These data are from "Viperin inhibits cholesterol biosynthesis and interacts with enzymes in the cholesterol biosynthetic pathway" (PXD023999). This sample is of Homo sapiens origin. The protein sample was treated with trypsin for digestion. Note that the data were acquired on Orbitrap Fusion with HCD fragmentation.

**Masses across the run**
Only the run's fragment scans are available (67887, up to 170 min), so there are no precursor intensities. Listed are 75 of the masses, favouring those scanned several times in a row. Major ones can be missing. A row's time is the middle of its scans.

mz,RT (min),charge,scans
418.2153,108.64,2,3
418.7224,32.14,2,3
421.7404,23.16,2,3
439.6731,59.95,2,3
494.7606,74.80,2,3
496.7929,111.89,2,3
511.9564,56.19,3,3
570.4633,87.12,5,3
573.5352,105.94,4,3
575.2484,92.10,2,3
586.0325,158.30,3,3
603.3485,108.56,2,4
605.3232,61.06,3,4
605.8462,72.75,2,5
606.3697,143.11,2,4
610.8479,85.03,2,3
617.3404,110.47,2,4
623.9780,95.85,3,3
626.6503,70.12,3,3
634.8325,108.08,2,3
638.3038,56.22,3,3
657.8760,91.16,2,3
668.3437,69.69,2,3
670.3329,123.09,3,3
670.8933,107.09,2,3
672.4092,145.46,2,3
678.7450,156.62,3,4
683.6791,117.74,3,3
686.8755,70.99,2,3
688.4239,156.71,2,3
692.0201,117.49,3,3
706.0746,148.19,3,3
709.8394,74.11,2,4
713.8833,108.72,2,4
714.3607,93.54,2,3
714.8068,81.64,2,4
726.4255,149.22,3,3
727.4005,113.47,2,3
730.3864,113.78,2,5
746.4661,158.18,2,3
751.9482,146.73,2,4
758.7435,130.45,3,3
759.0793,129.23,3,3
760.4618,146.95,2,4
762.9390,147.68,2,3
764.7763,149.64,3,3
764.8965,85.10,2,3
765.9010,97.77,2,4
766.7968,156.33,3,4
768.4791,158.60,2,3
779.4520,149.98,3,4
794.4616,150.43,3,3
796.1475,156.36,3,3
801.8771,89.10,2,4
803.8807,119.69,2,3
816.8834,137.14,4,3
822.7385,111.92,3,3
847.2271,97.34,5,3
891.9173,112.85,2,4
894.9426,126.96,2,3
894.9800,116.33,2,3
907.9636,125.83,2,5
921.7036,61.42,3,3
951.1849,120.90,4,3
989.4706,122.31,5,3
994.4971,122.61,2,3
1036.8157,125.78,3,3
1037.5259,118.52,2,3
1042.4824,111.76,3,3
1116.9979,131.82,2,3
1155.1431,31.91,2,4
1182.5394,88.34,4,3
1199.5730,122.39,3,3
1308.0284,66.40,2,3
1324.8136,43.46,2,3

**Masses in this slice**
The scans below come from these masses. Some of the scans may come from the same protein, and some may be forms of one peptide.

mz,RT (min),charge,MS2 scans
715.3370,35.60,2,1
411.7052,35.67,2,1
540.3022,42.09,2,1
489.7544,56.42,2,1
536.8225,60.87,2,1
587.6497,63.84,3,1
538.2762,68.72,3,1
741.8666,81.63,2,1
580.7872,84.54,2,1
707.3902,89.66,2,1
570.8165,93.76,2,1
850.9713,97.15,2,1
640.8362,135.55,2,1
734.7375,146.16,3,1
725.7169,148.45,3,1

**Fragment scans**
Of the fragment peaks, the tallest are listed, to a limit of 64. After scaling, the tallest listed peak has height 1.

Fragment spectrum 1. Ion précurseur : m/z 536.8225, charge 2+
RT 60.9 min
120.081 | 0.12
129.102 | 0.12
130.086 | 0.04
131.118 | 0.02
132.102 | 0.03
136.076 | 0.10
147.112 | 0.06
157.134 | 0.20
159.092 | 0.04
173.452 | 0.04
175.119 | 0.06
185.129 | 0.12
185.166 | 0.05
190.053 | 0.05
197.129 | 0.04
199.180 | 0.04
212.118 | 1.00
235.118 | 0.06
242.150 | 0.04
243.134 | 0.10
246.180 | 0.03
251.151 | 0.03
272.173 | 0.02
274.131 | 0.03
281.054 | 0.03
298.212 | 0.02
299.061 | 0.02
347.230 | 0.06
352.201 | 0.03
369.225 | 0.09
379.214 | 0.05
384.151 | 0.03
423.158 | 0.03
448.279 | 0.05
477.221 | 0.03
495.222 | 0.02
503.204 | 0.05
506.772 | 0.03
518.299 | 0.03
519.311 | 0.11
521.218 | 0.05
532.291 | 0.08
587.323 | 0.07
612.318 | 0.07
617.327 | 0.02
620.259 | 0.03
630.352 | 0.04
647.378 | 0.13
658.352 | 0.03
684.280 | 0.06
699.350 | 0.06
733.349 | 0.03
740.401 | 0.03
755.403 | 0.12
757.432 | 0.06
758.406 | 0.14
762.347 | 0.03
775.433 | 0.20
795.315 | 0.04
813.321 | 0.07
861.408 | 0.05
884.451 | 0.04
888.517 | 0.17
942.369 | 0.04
Match: ALIQQATTVK
Certainty: very strong, 99%
Alternatives: none
From: Large ribosomal subunit protein uL6 (RPL9, P32969)
Peak identities:
y1+ 147.112
y2+ 246.180
y3+ 347.230
y4+ 448.279
y5+ 519.311
y6+ 647.378
y7+ 775.433
y8+ 888.517
b2+ 185.129
b3+ 298.212
y1-H2O+ 129.102
y1-NH3+ 130.086
y5-H2O++ 251.151
y6-NH3+ 630.352
y7-H2O+ 757.432
y7-NH3+ 758.406
y7-H2O++ 379.214
a2+ 157.134

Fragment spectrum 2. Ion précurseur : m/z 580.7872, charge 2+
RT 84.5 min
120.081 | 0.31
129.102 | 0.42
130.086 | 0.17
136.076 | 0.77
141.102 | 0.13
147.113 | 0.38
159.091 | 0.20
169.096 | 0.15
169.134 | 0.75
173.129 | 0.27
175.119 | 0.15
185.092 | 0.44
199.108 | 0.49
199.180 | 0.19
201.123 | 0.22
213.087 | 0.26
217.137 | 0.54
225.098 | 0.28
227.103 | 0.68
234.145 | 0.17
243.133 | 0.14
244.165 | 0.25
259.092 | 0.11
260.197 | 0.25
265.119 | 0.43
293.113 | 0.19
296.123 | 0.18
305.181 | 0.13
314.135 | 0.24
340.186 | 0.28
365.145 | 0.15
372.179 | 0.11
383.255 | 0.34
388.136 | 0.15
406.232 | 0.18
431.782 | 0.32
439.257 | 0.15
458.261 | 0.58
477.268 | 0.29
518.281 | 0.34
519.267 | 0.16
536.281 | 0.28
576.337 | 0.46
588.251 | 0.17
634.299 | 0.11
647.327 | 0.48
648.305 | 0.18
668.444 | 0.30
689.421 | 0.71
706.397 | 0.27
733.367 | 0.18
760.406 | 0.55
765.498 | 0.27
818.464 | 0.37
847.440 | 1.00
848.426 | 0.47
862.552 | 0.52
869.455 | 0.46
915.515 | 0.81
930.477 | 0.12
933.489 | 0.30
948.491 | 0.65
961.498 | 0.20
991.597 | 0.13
Match: DPTSLEEEIK
Certainty: very strong, 99%
Alternatives: none
From: Glycerol-3-phosphate acyltransferase 4 (GPAT4, Q86UL3)
Peak identities:
y1+ 147.113
y2+ 260.197
y4+ 518.281
y5+ 647.327
y6+ 760.406
y7+ 847.440
y8+ 948.491
b2+ 213.087
b3+ 314.135
y1-H2O+ 129.102
y1-NH3+ 130.086
y8-H2O+ 930.477
b3-H2O+ 296.123
a2+ 185.092
internal LEE 372.179
internal EEE 388.136
Further peaks fit a co-eluting peptide: LMPEIVATASK (2+), giving y2+ 234.145, y3+ 305.181, y4+ 406.232, y5+ 477.268, y6+ 576.337, y7+ 689.421, y8+ 818.464, y9+ 915.515

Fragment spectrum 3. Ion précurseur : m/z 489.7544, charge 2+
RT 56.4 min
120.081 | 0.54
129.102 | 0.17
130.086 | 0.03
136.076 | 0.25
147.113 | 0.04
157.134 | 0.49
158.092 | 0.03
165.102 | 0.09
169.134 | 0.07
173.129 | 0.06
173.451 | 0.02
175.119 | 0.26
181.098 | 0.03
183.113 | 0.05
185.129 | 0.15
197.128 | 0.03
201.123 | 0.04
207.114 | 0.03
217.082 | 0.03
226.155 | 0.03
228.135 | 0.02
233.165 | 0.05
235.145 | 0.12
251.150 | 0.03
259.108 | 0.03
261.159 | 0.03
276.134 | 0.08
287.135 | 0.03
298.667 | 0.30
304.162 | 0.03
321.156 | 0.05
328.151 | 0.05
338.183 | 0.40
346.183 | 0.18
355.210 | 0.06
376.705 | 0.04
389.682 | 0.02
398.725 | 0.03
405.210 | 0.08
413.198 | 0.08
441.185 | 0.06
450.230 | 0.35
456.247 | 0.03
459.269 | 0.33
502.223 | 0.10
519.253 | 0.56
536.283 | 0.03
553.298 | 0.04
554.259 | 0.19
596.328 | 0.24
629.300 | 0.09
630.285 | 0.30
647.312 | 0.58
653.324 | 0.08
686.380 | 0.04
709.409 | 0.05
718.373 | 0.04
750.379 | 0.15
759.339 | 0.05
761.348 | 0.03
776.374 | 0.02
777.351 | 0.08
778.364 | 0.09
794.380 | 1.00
Match: ALFQNTER
Certainty: very strong, 99%
Alternatives: none
From: Centromere/kinetochore protein zw10 homolog (ZW10, O43264)
Peak identities:
y1+ 175.119
y2+ 304.162
y3+ 405.210
y4+ 519.253
y5+ 647.312
y6+ 794.380
b2+ 185.129
y1-NH3+ 158.092
y2-NH3+ 287.135
y4-NH3+ 502.223
y5-H2O+ 629.300
y5-NH3+ 630.285
y6-H2O+ 776.374
y6-NH3+ 777.351
a2+ 157.134
internal LF-CO 233.165
internal LF 261.159
internal FQ 276.134
Imm-F 120.081

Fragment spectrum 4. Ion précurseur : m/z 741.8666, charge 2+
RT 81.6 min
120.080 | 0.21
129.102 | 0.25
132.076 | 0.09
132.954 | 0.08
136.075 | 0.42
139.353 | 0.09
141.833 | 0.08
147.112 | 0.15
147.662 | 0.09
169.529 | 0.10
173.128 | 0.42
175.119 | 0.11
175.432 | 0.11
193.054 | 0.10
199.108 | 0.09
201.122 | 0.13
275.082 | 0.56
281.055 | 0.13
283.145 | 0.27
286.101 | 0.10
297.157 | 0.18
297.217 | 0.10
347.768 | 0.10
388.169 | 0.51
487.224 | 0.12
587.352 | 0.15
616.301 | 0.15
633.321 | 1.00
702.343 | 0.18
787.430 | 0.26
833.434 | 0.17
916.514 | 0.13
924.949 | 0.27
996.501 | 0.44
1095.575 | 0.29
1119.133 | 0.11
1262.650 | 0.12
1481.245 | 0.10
Match: NC[Carbamidomethyl]LVYSIPTNSSK
Certainty: very strong, 99%
Alternatives: none
From: Centromere/kinetochore protein zw10 homolog (ZW10, O43264)
Peak identities:
y1+ 147.112
y6+ 633.321
y8+ 833.434
y9+ 996.501
y10+ 1095.575
b2+ 275.082
b3+ 388.169
b4+ 487.224
y1-H2O+ 129.102
y6-NH3+ 616.301
internal SI-CO 173.128
internal PT 199.108
internal SI 201.122
Imm-Y 136.075

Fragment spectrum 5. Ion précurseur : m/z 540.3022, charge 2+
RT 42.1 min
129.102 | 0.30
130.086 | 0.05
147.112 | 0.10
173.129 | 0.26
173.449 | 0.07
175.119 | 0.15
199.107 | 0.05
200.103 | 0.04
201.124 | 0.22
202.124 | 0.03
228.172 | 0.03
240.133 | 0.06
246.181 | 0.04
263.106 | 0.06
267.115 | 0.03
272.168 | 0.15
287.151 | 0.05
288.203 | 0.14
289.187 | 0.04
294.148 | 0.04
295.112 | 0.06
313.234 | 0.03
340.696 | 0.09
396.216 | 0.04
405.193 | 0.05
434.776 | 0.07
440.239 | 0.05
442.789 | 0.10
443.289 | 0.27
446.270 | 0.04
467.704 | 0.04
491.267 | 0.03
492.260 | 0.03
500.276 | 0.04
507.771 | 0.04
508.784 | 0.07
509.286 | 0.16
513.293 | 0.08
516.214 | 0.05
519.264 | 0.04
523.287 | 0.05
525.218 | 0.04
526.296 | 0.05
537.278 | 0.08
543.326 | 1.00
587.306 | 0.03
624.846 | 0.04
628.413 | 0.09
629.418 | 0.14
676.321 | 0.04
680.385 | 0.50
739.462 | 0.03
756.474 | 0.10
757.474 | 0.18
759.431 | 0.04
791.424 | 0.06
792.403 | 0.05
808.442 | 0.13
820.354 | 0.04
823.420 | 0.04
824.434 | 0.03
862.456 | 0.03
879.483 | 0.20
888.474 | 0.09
Match: SLAQHPSALR
Certainty: very strong, 99%
Alternatives: none
From: Integrator complex assembly factor BRAT1 (BRAT1, Q6PJG6)
Peak identities:
y1+ 175.119
y2+ 288.203
y4+ 446.270
y5+ 543.326
y5++ 272.168
y6+ 680.385
y6++ 340.696
y7+ 808.442
y8+ 879.483
y8++ 440.239
b2+ 201.124
b5+ 537.278
b8+ 792.403
y5-NH3+ 526.296
y7-NH3+ 791.424
y7-NH3++ 396.216
y8-NH3+ 862.456
b5-H2O+ 519.264
a2+ 173.129
a5+ 509.286
internal AQ 200.103

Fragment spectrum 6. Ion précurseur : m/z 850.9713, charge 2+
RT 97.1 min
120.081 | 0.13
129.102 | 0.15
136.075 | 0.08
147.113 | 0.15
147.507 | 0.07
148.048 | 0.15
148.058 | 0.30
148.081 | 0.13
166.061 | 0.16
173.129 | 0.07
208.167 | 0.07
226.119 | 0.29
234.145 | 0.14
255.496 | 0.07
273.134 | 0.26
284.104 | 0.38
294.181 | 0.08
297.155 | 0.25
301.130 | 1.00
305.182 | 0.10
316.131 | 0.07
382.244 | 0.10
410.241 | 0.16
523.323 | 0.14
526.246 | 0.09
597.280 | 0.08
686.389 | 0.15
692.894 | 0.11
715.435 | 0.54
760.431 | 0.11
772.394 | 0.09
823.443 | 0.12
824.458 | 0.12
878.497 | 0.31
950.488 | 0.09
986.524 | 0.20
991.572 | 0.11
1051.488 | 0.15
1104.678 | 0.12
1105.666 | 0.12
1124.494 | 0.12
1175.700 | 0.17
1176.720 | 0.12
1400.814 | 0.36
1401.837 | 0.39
Match: YHPQALIYPLTVASK
Certainty: very strong, 99%
Alternatives: none
From: Serine/threonine-protein kinase mTOR (MTOR, P42345)
Peak identities:
y1+ 147.113
y2+ 234.145
y3+ 305.182
y7+ 715.435
y8+ 878.497
y9+ 991.572
y10+ 1104.678
y11+ 1175.700
y13+ 1400.814
b2+ 301.130
b4+ 526.246
b5+ 597.280
b7+ 823.443
b8+ 986.524
y1-H2O+ 129.102
y14-H2O++ 760.431
a2+ 273.134
internal PQ 226.119
internal PQA 297.155
internal PQAL 410.241
internal PQALI 523.323
internal PQALIY 686.389
Imm-Y 136.075

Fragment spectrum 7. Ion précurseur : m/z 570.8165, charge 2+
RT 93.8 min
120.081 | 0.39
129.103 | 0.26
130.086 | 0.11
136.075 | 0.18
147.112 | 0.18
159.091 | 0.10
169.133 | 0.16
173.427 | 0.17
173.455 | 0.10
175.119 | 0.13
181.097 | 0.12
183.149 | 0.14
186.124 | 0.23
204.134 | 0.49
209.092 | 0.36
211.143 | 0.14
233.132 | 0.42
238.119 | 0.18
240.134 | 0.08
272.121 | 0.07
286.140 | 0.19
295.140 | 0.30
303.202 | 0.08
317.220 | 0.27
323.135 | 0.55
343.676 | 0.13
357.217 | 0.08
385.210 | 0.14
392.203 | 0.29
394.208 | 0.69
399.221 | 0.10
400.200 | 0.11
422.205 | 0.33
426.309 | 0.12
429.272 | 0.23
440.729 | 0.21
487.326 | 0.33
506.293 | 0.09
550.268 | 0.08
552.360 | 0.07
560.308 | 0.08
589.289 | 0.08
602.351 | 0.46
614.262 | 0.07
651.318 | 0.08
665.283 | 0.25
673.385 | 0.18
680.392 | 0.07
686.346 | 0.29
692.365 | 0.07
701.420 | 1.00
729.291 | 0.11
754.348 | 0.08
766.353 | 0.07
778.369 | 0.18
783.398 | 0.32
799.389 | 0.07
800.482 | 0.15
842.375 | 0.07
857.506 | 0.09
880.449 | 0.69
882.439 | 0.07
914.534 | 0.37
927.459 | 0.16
Match: EPGGVVDGLIGK
Certainty: very strong, 99%
Alternatives: none
From: Spindlin-2A (SPIN2A, Q99865) (or a close relative)
Peak identities:
y1+ 147.112
y2+ 204.134
y3+ 317.220
y5+ 487.326
y6+ 602.351
y7+ 701.420
y8+ 800.482
y9+ 857.506
y10+ 914.534
y11++ 506.293
y1-H2O+ 129.103
y1-NH3+ 130.086
y2-H2O+ 186.124
b2-H2O+ 209.092
b4-H2O+ 323.135
b5-H2O+ 422.205
internal DGL 286.140
internal VDGL 385.210
internal DGLI 399.221

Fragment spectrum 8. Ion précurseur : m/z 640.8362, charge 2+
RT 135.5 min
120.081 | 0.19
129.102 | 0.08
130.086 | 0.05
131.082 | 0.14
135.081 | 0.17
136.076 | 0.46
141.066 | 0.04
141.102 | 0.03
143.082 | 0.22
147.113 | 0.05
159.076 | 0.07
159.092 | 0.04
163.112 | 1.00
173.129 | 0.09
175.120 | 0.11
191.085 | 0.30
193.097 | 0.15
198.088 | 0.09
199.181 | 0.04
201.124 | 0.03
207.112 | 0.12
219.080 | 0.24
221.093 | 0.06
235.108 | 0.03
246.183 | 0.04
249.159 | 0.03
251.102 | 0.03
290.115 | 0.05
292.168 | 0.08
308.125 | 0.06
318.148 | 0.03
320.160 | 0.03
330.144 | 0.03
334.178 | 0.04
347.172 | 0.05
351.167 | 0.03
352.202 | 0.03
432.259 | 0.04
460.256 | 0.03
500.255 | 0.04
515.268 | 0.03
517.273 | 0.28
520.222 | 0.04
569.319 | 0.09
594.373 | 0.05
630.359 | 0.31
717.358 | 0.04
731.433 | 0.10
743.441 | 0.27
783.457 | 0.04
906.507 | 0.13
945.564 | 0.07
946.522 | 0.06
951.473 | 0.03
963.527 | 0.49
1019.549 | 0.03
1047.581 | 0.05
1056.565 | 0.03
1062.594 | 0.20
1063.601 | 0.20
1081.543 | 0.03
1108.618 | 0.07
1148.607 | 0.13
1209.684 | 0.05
Match: SMVGYILGLGDR
Certainty: strong, 95%
Alternatives: SMVGYIIGLGDR (very weak, 5%)
The sequence fits with Ile and with Leu.
From: Serine/threonine-protein kinase mTOR (MTOR, P42345) (or a close relative)
Peak identities for the leading candidate:
y1+ 175.120
y3+ 347.172
y4+ 460.256
y5+ 517.273
y6+ 630.359
y7+ 743.441
y8+ 906.507
y9+ 963.527
y10+ 1062.594
b2+ 219.080
b3+ 318.148
y3-NH3+ 330.144
b5-H2O+ 520.222
a2+ 191.085
internal GY-CO 193.097
internal GY 221.093
internal VGY 320.160
internal GYI 334.178
Imm-Y 136.076
y10+ 13C 1063.601

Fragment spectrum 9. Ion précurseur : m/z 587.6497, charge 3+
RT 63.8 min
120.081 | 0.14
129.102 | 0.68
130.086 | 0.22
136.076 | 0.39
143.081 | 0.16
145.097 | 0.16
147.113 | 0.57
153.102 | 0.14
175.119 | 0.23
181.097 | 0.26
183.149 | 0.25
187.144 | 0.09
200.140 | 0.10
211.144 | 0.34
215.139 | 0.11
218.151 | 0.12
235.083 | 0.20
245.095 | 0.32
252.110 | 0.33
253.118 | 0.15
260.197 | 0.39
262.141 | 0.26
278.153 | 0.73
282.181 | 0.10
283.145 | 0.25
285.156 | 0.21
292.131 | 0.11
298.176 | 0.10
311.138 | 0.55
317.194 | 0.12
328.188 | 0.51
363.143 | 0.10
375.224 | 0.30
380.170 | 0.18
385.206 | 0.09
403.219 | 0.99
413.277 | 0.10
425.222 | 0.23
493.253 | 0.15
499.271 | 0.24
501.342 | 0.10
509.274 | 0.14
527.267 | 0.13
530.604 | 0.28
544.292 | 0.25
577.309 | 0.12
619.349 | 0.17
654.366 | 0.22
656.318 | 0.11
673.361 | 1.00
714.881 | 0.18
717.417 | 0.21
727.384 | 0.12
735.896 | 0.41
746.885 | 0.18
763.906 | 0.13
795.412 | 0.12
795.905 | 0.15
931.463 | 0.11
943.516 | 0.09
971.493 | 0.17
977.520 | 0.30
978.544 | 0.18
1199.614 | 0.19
Match: NHQLYKPYTN[Deamidated]GIIAK
Certainty: strong, 95%
Alternatives: none
From: Glycerol-3-phosphate acyltransferase 4 (GPAT4, Q86UL3)
Peak identities:
y1+ 147.113
y2+ 218.151
y5+ 501.342
y7+ 717.417
b2+ 252.110
b3+ 380.170
b4+ 493.253
b5+ 656.318
y1-H2O+ 129.102
y1-NH3+ 130.086
y2-H2O+ 200.140
b2-NH3+ 235.083
b3-NH3+ 363.143
Imm-Y 136.076

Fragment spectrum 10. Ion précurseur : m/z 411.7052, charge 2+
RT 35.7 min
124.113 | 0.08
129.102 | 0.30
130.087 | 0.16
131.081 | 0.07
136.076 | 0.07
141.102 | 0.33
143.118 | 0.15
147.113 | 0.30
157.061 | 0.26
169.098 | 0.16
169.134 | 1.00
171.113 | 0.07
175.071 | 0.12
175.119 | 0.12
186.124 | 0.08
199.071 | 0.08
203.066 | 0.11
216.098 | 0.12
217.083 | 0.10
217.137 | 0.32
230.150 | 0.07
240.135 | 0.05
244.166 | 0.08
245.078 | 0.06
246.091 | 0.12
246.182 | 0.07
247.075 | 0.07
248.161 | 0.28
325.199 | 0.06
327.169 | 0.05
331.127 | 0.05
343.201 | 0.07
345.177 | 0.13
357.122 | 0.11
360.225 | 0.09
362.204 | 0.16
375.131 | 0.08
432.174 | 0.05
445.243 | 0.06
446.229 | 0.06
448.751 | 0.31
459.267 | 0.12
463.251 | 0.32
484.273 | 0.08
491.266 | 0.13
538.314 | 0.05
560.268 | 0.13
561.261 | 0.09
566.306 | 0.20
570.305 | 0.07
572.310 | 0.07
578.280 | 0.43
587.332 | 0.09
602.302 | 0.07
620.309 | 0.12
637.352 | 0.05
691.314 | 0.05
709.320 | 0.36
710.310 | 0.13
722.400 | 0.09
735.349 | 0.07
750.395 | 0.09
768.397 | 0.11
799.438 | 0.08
Match: LMDTNTK
Certainty: very strong, 99%
Alternatives: none
From: Serine/threonine-protein kinase mTOR (MTOR, P42345)
Peak identities:
y1+ 147.113
y2+ 248.161
y3+ 362.204
y4+ 463.251
y5+ 578.280
y6+ 709.320
y1-H2O+ 129.102
y1-NH3+ 130.087
y2-H2O+ 230.150
y3-NH3+ 345.177
y4-H2O+ 445.243
y4-NH3+ 446.229
y5-H2O+ 560.268
y6-H2O+ 691.314
a2+ 217.137
internal DTN 331.127
internal DTNT 432.174

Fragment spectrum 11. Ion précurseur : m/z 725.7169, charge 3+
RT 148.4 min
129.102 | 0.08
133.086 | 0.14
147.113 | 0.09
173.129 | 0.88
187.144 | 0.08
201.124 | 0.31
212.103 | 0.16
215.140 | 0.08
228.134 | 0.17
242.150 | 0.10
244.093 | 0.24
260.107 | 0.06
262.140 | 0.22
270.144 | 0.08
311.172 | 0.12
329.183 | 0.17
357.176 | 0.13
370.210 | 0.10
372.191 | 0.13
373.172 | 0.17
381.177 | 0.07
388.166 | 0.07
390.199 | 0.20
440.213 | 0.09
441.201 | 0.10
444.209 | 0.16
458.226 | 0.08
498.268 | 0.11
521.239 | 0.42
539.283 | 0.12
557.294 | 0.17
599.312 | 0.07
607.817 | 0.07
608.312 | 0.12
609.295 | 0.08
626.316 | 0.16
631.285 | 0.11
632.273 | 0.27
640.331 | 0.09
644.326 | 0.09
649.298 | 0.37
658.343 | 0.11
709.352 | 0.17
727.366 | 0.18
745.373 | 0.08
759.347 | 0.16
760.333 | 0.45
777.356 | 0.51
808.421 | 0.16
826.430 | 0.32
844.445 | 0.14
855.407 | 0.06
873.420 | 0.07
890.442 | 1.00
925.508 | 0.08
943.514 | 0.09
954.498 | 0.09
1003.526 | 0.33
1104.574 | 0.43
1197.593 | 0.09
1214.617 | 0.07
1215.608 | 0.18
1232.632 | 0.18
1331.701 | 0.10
Match: TVQDLTSVVQTLLQQMQDK
Certainty: very strong, 99%
Alternatives: none
From: Heat shock factor-binding protein 1 (HSBP1, O75506)
Peak identities:
y1+ 147.113
y2+ 262.140
y3+ 390.199
y4+ 521.239
y5+ 649.298
y6+ 777.356
y7+ 890.442
y8+ 1003.526
y9+ 1104.574
y10+ 1232.632
y11+ 1331.701
b2+ 201.124
b3+ 329.183
b4+ 444.209
b5+ 557.294
b6+ 658.343
b7+ 745.373
b8+ 844.445
b9+ 943.514
y1-H2O+ 129.102
y3-H2O+ 372.191
y3-NH3+ 373.172
y5-H2O+ 631.285
y5-NH3+ 632.273
y6-H2O+ 759.347
y6-NH3+ 760.333
y7-NH3+ 873.420
y10-H2O+ 1214.617
y10-NH3+ 1215.608
y10-H2O++ 607.817
y10-NH3++ 608.312
b3-H2O+ 311.172
b5-H2O+ 539.283
b6-H2O+ 640.331
b7-H2O+ 727.366
b8-H2O+ 826.430
b9-H2O+ 925.508
a2+ 173.129
internal LT-CO 187.144
internal LT 215.140
internal VQ 228.134
internal LQ 242.150
internal QD 244.093
internal QM 260.107
internal QDL 357.176
internal LQQ 370.210
internal QQM 388.166
internal QDLT 458.226

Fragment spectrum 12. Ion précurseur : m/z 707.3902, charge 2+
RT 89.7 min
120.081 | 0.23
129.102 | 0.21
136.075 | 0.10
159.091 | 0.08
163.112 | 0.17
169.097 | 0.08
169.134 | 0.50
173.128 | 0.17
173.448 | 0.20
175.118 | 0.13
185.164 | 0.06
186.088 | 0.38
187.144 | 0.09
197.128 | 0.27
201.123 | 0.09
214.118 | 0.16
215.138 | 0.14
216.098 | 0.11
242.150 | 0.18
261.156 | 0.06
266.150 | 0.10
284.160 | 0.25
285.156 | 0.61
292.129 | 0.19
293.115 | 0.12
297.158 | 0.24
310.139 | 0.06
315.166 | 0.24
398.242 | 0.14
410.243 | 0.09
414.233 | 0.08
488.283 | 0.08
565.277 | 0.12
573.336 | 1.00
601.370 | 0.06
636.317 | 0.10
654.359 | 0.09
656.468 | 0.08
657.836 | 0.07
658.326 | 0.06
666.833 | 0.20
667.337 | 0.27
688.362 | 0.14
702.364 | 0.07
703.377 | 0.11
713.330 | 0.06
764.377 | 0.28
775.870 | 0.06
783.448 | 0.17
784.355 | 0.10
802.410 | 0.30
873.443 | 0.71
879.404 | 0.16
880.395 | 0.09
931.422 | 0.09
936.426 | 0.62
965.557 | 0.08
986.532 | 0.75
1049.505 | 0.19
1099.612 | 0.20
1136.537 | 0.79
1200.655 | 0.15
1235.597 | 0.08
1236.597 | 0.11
Match: VNTLLANDPTSLR
Certainty: very strong, 99%
Alternatives: none
From: Serine/threonine-protein kinase mTOR (MTOR, P42345)
Peak identities:
y1+ 175.118
y5+ 573.336
y6+ 688.362
y7+ 802.410
y8+ 873.443
y9+ 986.532
y10+ 1099.612
y11+ 1200.655
b2+ 214.118
b3+ 315.166
b3-H2O+ 297.158
b4-H2O+ 410.243

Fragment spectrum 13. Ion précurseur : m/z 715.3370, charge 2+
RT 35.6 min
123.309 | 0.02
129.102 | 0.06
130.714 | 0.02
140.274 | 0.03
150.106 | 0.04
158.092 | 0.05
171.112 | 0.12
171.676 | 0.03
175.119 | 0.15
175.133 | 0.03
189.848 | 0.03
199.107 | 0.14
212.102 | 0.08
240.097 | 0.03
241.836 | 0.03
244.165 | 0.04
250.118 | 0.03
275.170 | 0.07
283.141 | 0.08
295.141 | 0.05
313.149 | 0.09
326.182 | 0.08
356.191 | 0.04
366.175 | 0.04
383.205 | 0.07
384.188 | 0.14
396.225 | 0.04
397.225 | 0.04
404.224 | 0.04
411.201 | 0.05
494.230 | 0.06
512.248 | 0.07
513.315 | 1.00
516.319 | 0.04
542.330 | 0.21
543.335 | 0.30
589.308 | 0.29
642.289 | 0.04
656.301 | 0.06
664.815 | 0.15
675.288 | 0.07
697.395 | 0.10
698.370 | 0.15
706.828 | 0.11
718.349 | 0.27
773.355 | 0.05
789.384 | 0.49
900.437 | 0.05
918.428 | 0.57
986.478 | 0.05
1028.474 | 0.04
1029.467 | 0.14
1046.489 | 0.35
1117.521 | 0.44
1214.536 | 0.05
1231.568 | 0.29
Match: TPNAQEAEGQQTR
Certainty: very strong, 99%
Alternatives: none
From: Spindlin-2A (SPIN2A, Q99865) (or a close relative)
Peak identities:
y1+ 175.119
y3+ 404.224
y5+ 589.308
y6+ 718.349
y7+ 789.384
y8+ 918.428
y9+ 1046.489
y10+ 1117.521
y11+ 1231.568
y12++ 664.815
b2+ 199.107
b3+ 313.149
b4+ 384.188
b5+ 512.248
y1-NH3+ 158.092
y9-H2O+ 1028.474
y9-NH3+ 1029.467
y11-NH3+ 1214.536
y12-NH3++ 656.301
b3-H2O+ 295.141
b4-H2O+ 366.175
a2+ 171.112
a4+ 356.191
p-NH3++ 706.828
internal PN 212.102
internal PNA 283.141
internal PNAQ 411.201

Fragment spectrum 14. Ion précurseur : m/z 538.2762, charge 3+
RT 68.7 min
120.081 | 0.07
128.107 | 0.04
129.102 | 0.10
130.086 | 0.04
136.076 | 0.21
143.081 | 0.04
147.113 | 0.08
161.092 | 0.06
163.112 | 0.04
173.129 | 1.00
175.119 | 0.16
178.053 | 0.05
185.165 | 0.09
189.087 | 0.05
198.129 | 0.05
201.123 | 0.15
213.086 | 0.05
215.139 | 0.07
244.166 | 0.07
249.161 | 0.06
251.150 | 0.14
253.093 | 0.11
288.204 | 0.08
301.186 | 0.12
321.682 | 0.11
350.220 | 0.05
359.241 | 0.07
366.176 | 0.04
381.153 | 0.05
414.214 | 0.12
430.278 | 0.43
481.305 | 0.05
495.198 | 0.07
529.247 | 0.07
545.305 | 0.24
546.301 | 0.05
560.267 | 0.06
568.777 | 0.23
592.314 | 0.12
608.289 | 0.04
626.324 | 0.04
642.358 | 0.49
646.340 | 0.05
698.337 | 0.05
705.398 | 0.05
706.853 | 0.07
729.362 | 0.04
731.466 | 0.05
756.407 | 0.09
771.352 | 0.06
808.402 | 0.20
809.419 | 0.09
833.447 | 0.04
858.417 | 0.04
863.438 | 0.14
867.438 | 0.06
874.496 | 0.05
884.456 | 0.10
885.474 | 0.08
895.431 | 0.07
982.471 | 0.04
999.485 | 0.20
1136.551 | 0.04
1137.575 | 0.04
Match: SIYLHDQNPDAALR
Certainty: very strong, 99%
Alternatives: none
From: Coatomer subunit epsilon (COPE, O14579)
Peak identities:
y1+ 175.119
y2+ 288.204
y3+ 359.241
y4+ 430.278
y5+ 545.305
y6+ 642.358
y6++ 321.682
y7+ 756.407
y8+ 884.456
y9+ 999.485
y10+ 1136.551
y10++ 568.777
y12++ 706.853
b2+ 201.123
b6+ 729.362
y8-NH3+ 867.438
y9-NH3+ 982.471
y10-NH3++ 560.267
y12-NH3++ 698.337
a2+ 173.129
internal AA 143.081
internal PD 213.086
internal LH 251.150
internal HD 253.093
internal LHD 366.176
internal HDQ 381.153
internal YLH 414.214
internal HDQN 495.198
Imm-Y 136.076

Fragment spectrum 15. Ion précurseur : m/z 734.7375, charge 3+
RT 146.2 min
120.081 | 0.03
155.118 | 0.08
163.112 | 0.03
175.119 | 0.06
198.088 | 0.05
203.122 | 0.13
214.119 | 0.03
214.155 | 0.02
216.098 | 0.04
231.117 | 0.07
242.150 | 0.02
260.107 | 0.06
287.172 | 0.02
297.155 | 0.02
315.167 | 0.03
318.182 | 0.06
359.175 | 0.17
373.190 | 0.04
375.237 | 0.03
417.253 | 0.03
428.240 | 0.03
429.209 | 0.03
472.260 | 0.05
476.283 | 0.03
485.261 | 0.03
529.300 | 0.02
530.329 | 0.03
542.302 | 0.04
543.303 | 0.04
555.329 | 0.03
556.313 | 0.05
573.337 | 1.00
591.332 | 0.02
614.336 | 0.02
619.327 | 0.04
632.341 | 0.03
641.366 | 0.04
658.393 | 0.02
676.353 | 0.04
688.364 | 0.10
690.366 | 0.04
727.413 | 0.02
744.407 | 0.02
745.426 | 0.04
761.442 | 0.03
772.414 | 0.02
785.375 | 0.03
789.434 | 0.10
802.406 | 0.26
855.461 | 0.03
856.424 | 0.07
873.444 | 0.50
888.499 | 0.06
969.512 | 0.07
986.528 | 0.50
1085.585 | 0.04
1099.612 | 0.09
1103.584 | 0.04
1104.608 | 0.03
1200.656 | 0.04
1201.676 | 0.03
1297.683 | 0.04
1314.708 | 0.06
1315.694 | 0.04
Against scan 12, the neutral mass is about 788.42 Da heavier. Shared peaks include scan 12's y1+, y5+, y6+, y7+, y8+, y9+, y10+ and y11+. Shifted by that mass: that scan's b3+ to 1103.584 (b10+ here).
Match: VMQLFGLVNTLLANDPTSLR
Certainty: very strong, 99%
Alternatives: none
From: Serine/threonine-protein kinase mTOR (MTOR, P42345)
Peak identities:
y1+ 175.119
y3+ 375.237
y4+ 476.283
y5+ 573.337
y5++ 287.172
y6+ 688.364
y7+ 802.406
y8+ 873.444
y9+ 986.528
y10+ 1099.612
y11+ 1200.656
y12+ 1314.708
b2+ 231.117
b3+ 359.175
b4+ 472.260
b5+ 619.327
b6+ 676.353
b7+ 789.434
b8+ 888.499
b10+ 1103.584
y5-H2O+ 555.329
y5-NH3+ 556.313
y7-NH3+ 785.375
y8-NH3+ 856.424
y12-NH3+ 1297.683
b7-NH3+ 772.414
b10-H2O+ 1085.585
a2+ 203.122
a5+ 591.332
a7+ 761.442
internal NT-H2O 198.088
internal VN 214.119
internal QL-CO 214.155
internal NT 216.098
internal QL 242.150
internal MQ 260.107
internal VNT-H2O 297.155
internal VNT 315.167
internal LFG 318.182
internal MQL 373.190
internal FGLV 417.253
Imm-F 120.081

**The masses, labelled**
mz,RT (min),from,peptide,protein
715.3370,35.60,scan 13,TPNAQEAEGQQTR,SPIN2A (or a close relative)
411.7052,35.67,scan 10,LMDTNTK,MTOR
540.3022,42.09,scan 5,SLAQHPSALR,BRAT1
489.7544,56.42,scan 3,ALFQNTER,ZW10
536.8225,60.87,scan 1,ALIQQATTVK,RPL9
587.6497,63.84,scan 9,NHQLYKPYTN[Deamidated]GIIAK,GPAT4
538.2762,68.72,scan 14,SIYLHDQNPDAALR,COPE
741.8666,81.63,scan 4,NC[Carbamidomethyl]LVYSIPTNSSK,ZW10
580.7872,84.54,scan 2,DPTSLEEEIK,GPAT4
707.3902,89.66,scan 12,VNTLLANDPTSLR,MTOR
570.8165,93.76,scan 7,EPGGVVDGLIGK,SPIN2A (or a close relative)
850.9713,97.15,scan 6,YHPQALIYPLTVASK,MTOR
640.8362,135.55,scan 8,SMVGYILGLGDR,MTOR (or a close relative)
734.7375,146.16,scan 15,VMQLFGLVNTLLANDPTSLR,MTOR
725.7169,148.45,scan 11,TVQDLTSVVQTLLQQMQDK,HSBP1

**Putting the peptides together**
- Scans 2 and 9: 2 peptides of Glycerol-3-phosphate acyltransferase 4 (GPAT4, Q86UL3). These scans cover residues 69-93 of its 456 residues.
- Scans 3 and 4: 2 peptides of Centromere/kinetochore protein zw10 homolog (ZW10, O43264). These scans cover residues 345-357 and 763-770 of its 779 residues.
- Scans 6, 8, 10, 12 and 15: 5 peptides of Serine/threonine-protein kinase mTOR (MTOR, P42345). These scans cover residues 1967-1981, 2198-2217, 2328-2339 and 2431-2437 of its 2549 residues. 1 of the peptides could also come from a close relative.
- Scans 7 and 13: 2 peptides of Spindlin-2A (SPIN2A, Q99865). These scans cover residues 3-15 and 201-212 of its 258 residues. Each could also come from a close relative.